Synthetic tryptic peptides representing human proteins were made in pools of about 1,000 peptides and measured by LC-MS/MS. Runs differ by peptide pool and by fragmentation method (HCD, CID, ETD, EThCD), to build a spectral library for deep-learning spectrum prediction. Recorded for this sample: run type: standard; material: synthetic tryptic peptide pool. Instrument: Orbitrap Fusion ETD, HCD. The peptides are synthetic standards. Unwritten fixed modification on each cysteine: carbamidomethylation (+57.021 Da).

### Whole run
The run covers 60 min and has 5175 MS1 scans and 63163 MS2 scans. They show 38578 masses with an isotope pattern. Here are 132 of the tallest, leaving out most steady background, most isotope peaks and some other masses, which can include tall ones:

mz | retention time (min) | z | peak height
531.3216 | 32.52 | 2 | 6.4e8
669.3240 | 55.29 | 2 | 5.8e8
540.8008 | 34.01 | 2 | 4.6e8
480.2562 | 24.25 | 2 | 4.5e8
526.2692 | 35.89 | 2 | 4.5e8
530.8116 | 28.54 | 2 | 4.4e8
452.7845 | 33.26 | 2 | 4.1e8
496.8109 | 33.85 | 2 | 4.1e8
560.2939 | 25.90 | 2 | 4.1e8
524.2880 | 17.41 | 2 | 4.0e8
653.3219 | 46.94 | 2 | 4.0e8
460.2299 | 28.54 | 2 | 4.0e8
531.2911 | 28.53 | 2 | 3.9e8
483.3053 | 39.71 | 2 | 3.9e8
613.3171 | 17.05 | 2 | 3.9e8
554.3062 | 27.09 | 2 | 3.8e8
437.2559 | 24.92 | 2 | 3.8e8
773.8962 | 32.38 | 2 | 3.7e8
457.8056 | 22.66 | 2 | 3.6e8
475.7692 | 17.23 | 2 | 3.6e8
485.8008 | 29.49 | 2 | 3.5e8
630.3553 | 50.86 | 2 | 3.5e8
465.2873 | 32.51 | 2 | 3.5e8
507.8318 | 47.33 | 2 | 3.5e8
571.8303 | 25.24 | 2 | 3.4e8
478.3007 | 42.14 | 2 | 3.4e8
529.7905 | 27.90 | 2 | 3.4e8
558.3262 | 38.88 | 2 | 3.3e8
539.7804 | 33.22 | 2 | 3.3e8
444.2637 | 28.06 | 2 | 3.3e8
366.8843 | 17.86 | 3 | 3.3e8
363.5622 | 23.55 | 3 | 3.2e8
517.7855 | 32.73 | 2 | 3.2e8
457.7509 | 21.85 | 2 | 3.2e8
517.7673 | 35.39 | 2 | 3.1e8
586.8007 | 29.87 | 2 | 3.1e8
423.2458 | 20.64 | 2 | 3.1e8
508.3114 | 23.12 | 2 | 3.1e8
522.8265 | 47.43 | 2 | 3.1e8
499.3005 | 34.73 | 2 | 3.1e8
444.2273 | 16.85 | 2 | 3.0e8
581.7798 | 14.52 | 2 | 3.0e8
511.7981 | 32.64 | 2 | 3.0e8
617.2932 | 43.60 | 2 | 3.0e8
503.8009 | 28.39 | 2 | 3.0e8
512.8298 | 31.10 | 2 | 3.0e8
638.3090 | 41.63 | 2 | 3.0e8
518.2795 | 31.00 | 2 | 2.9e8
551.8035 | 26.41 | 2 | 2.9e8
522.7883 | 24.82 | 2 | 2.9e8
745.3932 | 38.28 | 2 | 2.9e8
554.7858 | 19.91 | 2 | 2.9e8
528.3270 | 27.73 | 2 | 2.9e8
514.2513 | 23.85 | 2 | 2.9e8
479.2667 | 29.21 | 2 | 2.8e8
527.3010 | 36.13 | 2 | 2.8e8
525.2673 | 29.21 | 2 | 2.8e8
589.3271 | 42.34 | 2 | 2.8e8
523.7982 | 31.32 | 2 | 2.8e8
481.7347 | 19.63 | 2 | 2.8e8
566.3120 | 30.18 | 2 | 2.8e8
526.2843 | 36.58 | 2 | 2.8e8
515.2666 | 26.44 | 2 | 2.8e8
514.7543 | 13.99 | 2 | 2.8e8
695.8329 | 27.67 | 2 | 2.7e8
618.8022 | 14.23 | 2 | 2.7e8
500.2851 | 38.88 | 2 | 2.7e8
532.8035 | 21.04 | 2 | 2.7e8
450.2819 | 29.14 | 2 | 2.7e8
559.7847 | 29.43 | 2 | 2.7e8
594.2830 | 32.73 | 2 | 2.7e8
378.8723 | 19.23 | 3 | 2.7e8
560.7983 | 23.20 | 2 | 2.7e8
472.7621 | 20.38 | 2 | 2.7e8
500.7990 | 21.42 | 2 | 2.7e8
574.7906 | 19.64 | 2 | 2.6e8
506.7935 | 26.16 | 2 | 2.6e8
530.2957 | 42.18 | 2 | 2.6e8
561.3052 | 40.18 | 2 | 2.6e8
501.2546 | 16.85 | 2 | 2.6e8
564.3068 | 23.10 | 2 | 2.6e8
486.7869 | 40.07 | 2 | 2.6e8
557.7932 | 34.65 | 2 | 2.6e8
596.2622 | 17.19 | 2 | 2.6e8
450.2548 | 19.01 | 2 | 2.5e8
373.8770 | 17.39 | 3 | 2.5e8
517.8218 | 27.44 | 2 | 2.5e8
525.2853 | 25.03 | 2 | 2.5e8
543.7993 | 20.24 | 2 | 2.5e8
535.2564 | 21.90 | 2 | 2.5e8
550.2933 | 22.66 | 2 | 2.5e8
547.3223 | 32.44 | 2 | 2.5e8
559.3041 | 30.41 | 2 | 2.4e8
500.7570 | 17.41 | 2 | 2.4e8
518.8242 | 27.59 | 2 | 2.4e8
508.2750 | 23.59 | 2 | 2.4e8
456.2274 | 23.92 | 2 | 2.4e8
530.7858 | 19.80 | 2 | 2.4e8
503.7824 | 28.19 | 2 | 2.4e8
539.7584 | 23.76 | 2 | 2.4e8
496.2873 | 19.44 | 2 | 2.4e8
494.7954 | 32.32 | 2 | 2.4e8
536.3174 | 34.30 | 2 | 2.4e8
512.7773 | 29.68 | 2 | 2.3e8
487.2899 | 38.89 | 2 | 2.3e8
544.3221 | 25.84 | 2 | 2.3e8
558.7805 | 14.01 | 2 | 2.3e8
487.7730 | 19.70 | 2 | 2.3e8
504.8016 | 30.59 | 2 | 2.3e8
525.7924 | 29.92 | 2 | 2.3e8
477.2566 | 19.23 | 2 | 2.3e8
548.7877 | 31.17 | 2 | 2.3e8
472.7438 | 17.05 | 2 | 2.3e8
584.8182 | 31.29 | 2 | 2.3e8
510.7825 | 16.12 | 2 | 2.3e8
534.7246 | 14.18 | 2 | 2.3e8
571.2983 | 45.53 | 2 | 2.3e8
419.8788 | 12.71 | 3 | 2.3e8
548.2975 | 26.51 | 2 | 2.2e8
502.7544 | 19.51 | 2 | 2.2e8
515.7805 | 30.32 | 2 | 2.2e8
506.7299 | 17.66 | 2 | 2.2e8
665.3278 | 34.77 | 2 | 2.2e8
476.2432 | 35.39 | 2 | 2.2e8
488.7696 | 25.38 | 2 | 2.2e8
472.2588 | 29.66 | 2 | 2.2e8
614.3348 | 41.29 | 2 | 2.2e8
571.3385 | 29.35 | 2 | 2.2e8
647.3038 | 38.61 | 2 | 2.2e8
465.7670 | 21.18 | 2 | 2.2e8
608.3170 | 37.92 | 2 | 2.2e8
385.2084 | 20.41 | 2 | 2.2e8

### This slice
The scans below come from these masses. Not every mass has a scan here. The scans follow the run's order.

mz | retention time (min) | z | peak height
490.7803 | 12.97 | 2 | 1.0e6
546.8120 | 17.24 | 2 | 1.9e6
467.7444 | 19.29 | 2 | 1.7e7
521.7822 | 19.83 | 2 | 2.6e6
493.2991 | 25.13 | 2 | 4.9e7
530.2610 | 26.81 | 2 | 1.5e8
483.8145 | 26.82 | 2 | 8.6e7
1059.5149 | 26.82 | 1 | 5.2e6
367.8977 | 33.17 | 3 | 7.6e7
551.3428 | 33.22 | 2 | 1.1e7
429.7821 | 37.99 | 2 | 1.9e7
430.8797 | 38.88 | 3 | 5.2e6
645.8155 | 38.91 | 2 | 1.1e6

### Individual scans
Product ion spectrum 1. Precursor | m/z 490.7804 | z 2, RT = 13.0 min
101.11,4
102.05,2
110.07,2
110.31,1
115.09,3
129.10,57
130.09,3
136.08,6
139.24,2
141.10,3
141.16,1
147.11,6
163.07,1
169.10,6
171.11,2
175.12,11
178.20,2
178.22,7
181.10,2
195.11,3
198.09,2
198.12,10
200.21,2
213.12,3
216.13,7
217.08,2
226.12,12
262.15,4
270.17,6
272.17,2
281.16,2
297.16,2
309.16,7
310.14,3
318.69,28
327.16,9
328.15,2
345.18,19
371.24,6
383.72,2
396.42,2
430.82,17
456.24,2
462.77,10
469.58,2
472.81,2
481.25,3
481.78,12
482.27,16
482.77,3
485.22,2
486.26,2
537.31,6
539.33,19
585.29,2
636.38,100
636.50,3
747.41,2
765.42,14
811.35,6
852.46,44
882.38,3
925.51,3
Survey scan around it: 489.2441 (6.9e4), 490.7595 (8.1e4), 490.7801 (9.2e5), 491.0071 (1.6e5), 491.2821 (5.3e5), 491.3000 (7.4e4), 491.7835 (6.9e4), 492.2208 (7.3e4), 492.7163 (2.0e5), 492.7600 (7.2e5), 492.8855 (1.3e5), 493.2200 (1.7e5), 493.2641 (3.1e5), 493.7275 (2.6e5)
Leading candidate: KSEPPAPVR [very high, 99%]
Marked peaks: y1 at 175.12; y3 at 371.24; y5 at 539.33; y5++ at 270.17; y6 at 636.38; y6++ at 318.69; y7 at 765.42; y8 at 852.46; b2 at 216.13; b3 at 345.18; y7-H2O at 747.41; b2-H2O at 198.12; b3-H2O at 327.16; b3-NH3 at 328.15; a1 at 101.11; int. PA-CO at 141.10; int. PA at 169.10; int. PP at 195.11; int. SE at 217.08; immonium E at 102.05

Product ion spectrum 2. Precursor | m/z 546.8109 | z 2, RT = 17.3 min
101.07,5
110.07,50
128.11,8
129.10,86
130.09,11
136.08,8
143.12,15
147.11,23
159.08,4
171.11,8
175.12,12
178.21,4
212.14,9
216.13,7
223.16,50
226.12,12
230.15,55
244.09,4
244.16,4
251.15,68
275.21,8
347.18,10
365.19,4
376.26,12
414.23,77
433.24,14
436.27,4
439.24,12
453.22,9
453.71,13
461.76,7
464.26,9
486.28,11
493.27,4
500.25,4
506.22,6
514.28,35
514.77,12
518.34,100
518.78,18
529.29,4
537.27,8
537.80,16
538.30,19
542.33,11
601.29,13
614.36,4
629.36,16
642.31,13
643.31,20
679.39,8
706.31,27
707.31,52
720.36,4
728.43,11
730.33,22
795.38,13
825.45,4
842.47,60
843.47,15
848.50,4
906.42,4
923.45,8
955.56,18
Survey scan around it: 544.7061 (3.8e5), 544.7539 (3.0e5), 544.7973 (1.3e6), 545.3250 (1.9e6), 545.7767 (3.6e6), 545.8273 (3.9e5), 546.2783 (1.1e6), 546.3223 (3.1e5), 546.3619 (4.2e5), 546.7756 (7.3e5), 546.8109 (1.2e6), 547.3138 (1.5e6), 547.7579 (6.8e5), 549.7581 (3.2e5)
Leading candidate: unassigned

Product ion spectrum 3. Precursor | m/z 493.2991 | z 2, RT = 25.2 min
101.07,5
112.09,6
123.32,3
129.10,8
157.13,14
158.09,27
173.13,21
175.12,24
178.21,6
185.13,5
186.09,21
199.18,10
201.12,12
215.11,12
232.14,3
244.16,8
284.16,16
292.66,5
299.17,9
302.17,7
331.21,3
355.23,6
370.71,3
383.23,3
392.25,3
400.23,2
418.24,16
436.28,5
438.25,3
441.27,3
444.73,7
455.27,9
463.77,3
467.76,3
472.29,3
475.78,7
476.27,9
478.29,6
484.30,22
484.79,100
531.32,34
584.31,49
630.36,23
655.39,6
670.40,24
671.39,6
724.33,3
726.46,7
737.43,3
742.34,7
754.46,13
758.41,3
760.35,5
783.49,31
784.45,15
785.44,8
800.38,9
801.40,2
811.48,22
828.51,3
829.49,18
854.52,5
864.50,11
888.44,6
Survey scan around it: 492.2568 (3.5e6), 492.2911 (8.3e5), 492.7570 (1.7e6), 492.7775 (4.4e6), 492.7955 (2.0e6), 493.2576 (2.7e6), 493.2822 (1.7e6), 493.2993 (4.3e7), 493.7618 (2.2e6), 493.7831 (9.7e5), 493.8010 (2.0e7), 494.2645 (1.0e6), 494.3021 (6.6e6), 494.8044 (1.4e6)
Leading candidate: NALRLSVGR [very high, 99%]
Marked peaks: y1 at 175.12; y2 at 232.14; y3 at 331.21; y4 at 418.24; y5 at 531.32; y8++ at 436.28; b2 at 186.09; b3 at 299.17; b4 at 455.27; b6 at 655.39; b7 at 754.46; b8 at 811.48; y2-NH3 at 215.11; y4-H2O at 400.23; y6-NH3 at 670.40; y7-NH3 at 783.49; y7-NH3++ at 392.25; y8-NH3 at 854.52; b4-NH3 at 438.25; b7-NH3 at 737.43; a2 at 158.09; a7 at 726.46; prec-NH3++ at 484.79; int. AL-CO at 157.13; int. LS-CO at 173.13; int. AL at 185.13; int. LS at 201.12; immonium R-NH3 at 112.09; y6-NH3 isotope at 671.39

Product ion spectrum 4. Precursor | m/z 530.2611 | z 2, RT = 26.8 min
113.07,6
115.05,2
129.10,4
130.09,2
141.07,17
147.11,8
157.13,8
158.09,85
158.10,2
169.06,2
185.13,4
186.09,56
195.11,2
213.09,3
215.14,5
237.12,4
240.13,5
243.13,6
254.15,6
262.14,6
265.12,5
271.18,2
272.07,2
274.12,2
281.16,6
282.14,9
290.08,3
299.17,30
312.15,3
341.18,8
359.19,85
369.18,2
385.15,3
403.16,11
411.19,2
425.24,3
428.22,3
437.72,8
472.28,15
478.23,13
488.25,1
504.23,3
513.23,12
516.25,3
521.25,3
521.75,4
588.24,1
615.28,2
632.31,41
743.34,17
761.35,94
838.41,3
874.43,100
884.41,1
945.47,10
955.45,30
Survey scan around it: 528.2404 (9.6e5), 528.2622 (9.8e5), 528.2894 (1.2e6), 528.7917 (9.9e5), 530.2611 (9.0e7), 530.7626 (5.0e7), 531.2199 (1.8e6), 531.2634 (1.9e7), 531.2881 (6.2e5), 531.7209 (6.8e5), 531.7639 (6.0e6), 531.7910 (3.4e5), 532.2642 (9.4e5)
Leading candidate: NALECLPDK [very high, 99%]
Marked peaks: y1 at 147.11; y2 at 262.14; y3 at 359.19; y4 at 472.28; y5 at 632.31; y6 at 761.35; y7 at 874.43; y7++ at 437.72; y8 at 945.47; b2 at 186.09; b3 at 299.17; b4 at 428.22; b5 at 588.24; y1-H2O at 129.10; y1-NH3 at 130.09; y3-H2O at 341.18; y5-NH3 at 615.28; y6-H2O at 743.34; b2-NH3 at 169.06; b3-H2O at 281.16; b3-NH3 at 282.14; b4-NH3 at 411.19; a2 at 158.09; a3 at 271.18; prec-H2O++ at 521.25; prec-NH3++ at 521.75; int. AL-CO at 157.13; int. AL at 185.13; int. PD at 213.09; int. LE-CO at 215.14; int. LE at 243.13; int. EC-H2O at 272.07; int. CL at 274.12; int. EC at 290.08; int. LEC-H2O at 385.15; int. LEC at 403.16; int. LECL at 516.25

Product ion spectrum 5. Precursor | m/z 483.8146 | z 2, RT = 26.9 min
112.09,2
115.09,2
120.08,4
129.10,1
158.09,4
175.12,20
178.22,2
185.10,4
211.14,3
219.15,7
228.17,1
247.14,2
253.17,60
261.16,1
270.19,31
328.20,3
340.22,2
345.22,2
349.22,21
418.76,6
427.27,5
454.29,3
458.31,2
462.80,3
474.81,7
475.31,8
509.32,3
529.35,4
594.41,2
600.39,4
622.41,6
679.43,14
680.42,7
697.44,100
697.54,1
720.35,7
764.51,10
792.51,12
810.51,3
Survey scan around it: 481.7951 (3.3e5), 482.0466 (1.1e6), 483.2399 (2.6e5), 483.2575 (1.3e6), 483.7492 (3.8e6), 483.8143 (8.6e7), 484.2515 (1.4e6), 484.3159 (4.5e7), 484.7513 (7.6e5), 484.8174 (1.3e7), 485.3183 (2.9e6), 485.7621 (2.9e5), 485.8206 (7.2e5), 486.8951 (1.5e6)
Leading candidate: LRPAALGLR [very high, 99%]
Marked peaks: y1 at 175.12; y3 at 345.22; y4 at 458.31; y5 at 529.35; y6 at 600.39; y7 at 697.44; y7++ at 349.22; y8++ at 427.27; b2 at 270.19; b5 at 509.32; b6 at 622.41; b7 at 679.43; b7++ at 340.22; b8 at 792.51; y1-NH3 at 158.09; y3-NH3 at 328.20; y7-NH3 at 680.42; y8-NH3++ at 418.76; b2-NH3 at 253.17; a6 at 594.41; a8 at 764.51; prec-H2O++ at 474.81; prec-NH3++ at 475.31; immonium R-NH3 at 112.09

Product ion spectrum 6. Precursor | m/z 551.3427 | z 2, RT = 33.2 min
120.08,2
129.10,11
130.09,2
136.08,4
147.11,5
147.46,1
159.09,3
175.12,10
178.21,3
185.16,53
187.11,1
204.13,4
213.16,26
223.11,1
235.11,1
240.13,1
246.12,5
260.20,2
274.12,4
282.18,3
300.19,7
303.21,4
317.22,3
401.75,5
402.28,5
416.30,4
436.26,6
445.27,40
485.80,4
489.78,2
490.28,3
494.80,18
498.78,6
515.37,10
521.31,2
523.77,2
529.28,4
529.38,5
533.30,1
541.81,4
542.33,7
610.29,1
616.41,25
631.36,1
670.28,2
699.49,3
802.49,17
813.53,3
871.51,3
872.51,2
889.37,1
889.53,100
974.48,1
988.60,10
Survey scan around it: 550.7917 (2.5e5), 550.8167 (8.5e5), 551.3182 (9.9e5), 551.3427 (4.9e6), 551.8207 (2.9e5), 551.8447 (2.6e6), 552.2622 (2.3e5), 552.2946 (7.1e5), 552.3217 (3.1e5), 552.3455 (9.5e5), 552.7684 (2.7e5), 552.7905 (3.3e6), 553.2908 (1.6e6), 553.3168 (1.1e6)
Leading candidate: IVSWTLVKR [very high, 99%]
Marked peaks: y1 at 175.12; y2 at 303.21; y3 at 402.28; y4 at 515.37; y5 at 616.41; y6 at 802.49; y6++ at 401.75; y7 at 889.53; y7++ at 445.27; y8 at 988.60; y8++ at 494.80; b2 at 213.16; b3 at 300.19; y7-H2O at 871.51; y7-NH3 at 872.51; y7-H2O++ at 436.26; y8-H2O++ at 485.80; b3-H2O at 282.18; a2 at 185.16; int. VS at 187.11; int. SW-CO at 246.12; int. SW at 274.12; immonium W at 159.09

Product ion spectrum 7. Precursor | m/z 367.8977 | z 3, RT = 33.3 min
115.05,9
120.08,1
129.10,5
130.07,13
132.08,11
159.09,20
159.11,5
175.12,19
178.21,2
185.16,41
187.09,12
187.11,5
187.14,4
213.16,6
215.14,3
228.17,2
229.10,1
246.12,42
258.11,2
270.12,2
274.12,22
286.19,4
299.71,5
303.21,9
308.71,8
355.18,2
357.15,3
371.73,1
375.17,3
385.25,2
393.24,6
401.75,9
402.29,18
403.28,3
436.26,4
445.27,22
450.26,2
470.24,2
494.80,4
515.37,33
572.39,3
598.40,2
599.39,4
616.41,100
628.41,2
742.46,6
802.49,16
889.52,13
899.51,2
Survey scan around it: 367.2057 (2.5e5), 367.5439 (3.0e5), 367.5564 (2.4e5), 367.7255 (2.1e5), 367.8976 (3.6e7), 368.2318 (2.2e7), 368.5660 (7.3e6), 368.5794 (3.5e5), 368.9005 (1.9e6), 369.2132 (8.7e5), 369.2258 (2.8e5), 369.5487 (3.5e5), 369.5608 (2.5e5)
The same neutral mass as scan 6, in a different charge state and at about the same time. The peaks in common include that scan's y3, y4, y5, y6, y6++, y7, y7++ and y8++.
Leading candidate: IVSWTLVKR [very high, 99%]
Marked peaks: y1 at 175.12; y2 at 303.21; y3 at 402.29; y4 at 515.37; y5 at 616.41; y5++ at 308.71; y6 at 802.49; y6++ at 401.75; y7 at 889.52; y7++ at 445.27; y8++ at 494.80; b2 at 213.16; y2-NH3 at 286.19; y3-NH3 at 385.25; y5-H2O at 598.40; y5-NH3 at 599.39; y5-H2O++ at 299.71; y6-NH3++ at 393.24; y7-H2O++ at 436.26; a2 at 185.16; int. VS-CO at 159.11; int. VS at 187.11; int. TL-CO at 187.14; int. TL at 215.14; int. VK at 228.17; int. SW-CO at 246.12; int. SW at 274.12; int. SWT-H2O at 357.15; int. SWT at 375.17; immonium W at 159.09; y3 isotope at 403.28

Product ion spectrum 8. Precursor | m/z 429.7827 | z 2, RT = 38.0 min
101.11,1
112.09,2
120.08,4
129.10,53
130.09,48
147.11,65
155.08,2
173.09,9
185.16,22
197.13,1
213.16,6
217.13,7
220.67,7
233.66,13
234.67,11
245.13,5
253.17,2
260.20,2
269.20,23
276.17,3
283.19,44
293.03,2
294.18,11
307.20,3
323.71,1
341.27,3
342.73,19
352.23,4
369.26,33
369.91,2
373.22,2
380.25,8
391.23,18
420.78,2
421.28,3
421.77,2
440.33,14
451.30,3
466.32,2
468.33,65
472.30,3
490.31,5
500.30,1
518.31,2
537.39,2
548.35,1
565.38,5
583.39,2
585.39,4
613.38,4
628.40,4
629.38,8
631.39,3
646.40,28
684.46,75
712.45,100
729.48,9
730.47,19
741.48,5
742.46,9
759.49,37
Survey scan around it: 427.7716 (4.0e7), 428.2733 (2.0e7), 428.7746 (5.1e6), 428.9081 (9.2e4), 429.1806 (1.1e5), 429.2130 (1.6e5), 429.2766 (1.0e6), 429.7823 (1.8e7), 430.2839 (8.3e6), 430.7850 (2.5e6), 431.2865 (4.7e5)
Leading candidate: VLRVPFK [very high, 99%]
Marked peaks: y1 at 147.11; y2 at 294.18; y3 at 391.23; y4 at 490.31; y5 at 646.40; y5++ at 323.71; y6 at 759.49; y6++ at 380.25; b2 at 213.16; b3 at 369.26; b4 at 468.33; b4++ at 234.67; b5 at 565.38; b5++ at 283.19; b6 at 712.45; y1-H2O at 129.10; y1-NH3 at 130.09; y2-H2O at 276.17; y3-H2O at 373.22; y5-NH3 at 629.38; y6-NH3 at 742.46; b3-NH3 at 352.23; b4-NH3 at 451.30; b5-NH3 at 548.35; a2 at 185.16; a3 at 341.27; a4 at 440.33; a5 at 537.39; a6 at 684.46; prec-H2O++ at 420.78; int. VP at 197.13; int. PF-CO at 217.13; int. PF at 245.13; int. LRVP at 466.32; int. RVPF at 500.30; immonium K at 101.11; immonium R-NH3 at 112.09; immonium F at 120.08; prec-H2O++ isotope at 421.28

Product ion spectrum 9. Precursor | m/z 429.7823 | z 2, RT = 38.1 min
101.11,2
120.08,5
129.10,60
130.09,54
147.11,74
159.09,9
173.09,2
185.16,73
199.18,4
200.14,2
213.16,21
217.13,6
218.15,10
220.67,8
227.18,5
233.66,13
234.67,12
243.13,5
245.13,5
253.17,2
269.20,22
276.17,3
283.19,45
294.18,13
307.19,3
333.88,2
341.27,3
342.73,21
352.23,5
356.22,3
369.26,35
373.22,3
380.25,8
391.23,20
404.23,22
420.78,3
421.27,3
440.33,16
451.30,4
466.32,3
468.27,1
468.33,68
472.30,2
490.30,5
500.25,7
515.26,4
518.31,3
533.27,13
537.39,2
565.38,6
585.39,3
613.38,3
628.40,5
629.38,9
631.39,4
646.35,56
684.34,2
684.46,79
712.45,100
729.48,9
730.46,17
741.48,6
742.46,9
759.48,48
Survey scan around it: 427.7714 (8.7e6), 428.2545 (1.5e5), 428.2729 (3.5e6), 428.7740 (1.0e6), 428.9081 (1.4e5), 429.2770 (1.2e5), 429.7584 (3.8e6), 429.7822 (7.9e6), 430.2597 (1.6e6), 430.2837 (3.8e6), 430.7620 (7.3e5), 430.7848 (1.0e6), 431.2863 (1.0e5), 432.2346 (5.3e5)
The same precursor as scan 8 and at about the same time. The peaks in common include scan 8's b5++, b6, y1, y2, y3, y4, y6 and y6++.
Leading candidate: VLRVPFK [very high, 99%]
Marked peaks: y1 at 147.11; y2 at 294.18; y3 at 391.23; y4 at 490.30; y6 at 759.48; y6++ at 380.25; b2 at 213.16; b3 at 369.26; b4 at 468.33; b4++ at 234.67; b5 at 565.38; b5++ at 283.19; b6 at 712.45; y1-H2O at 129.10; y1-NH3 at 130.09; y2-H2O at 276.17; y3-H2O at 373.22; y5-NH3 at 629.38; y6-NH3 at 742.46; b3-NH3 at 352.23; b4-NH3 at 451.30; a2 at 185.16; a3 at 341.27; a4 at 440.33; a5 at 537.39; a6 at 684.46; prec-H2O++ at 420.78; prec-NH3++ at 421.27; int. PF-CO at 217.13; int. PF at 245.13; int. LRVP at 466.32; immonium K at 101.11; immonium F at 120.08

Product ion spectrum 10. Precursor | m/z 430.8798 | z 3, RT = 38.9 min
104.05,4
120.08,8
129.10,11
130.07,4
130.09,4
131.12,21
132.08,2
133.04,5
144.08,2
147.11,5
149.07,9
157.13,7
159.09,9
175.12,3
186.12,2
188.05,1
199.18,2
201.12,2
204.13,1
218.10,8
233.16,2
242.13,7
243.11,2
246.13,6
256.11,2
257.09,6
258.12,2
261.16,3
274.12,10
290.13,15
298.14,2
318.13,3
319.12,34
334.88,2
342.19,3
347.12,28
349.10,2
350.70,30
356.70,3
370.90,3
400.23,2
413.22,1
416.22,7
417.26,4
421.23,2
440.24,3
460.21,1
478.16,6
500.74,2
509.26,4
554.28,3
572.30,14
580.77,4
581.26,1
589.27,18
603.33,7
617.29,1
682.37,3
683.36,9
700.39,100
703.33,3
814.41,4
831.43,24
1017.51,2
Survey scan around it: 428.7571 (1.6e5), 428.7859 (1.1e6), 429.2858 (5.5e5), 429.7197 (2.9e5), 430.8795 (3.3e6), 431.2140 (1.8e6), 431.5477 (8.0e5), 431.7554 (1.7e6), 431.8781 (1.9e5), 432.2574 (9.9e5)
Leading candidate: LCWMPWRNK [very high, 99%]
Marked peaks: y1 at 147.11; y2 at 261.16; y3 at 417.26; y4 at 603.33; y5 at 700.39; y5++ at 350.70; y6 at 831.43; y6++ at 416.22; y7 at 1017.51; y7++ at 509.26; y8++ at 589.27; b2 at 274.12; b3 at 460.21; y1-H2O at 129.10; y1-NH3 at 130.09; y3-NH3 at 400.23; y5-NH3 at 683.36; y5-NH3++ at 342.19; y6-NH3 at 814.41; y7-NH3++ at 500.74; y8-NH3++ at 580.77; b2-H2O at 256.11; a2 at 246.13; int. WM-CO at 290.13; int. WM at 318.13; int. CW-CO at 319.12; int. CW at 347.12; int. PWR at 440.24; int. CWM at 478.16; int. PWRN at 554.28; immonium M at 104.05; immonium C(cam) at 133.04; immonium W at 159.09

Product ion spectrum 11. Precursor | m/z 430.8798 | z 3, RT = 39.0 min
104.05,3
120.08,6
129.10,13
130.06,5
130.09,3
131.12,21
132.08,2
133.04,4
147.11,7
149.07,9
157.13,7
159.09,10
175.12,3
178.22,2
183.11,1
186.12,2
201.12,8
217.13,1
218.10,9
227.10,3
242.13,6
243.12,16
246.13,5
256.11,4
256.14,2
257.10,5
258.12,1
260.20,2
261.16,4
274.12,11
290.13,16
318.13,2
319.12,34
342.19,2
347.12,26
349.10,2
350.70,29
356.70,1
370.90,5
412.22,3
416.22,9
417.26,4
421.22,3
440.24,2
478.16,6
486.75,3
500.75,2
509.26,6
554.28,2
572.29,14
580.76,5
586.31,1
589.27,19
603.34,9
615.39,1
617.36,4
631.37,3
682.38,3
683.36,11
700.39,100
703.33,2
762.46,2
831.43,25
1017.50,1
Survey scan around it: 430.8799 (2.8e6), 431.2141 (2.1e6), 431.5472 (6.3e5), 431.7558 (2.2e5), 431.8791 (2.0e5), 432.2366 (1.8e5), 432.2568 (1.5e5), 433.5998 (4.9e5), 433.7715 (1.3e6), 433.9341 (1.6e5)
Same precursor as scan 10 and at about the same time. Recurring here: scan 10's y4, y5, y5++, y6, y6++, y7, y7++ and y8++.
Leading candidate: LCWMPWRNK [very high, 99%]
Marked peaks: y1 at 147.11; y2 at 261.16; y3 at 417.26; y4 at 603.34; y5 at 700.39; y5++ at 350.70; y6 at 831.43; y6++ at 416.22; y7 at 1017.50; y7++ at 509.26; y8++ at 589.27; b2 at 274.12; y1-H2O at 129.10; y1-NH3 at 130.09; y4-NH3 at 586.31; y5-NH3 at 683.36; y5-NH3++ at 342.19; y7-NH3++ at 500.75; y8-NH3++ at 580.76; b2-H2O at 256.11; a2 at 246.13; int. WM-CO at 290.13; int. WM at 318.13; int. CW-CO at 319.12; int. CW at 347.12; int. PWR at 440.24; int. CWM at 478.16; int. PWRN at 554.28; immonium M at 104.05; immonium C(cam) at 133.04; immonium W at 159.09

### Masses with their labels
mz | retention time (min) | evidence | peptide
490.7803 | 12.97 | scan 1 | KSEPPAPVR
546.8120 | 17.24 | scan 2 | no label
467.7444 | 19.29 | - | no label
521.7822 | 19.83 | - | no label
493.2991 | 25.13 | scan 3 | NALRLSVGR
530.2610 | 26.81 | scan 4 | NALECLPDK
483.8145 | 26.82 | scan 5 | LRPAALGLR
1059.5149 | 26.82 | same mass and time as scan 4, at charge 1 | NALECLPDK
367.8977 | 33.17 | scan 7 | IVSWTLVKR
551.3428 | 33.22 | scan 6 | IVSWTLVKR
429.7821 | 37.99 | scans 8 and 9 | VLRVPFK
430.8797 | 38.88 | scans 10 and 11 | LCWMPWRNK
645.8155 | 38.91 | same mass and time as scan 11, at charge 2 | LCWMPWRNK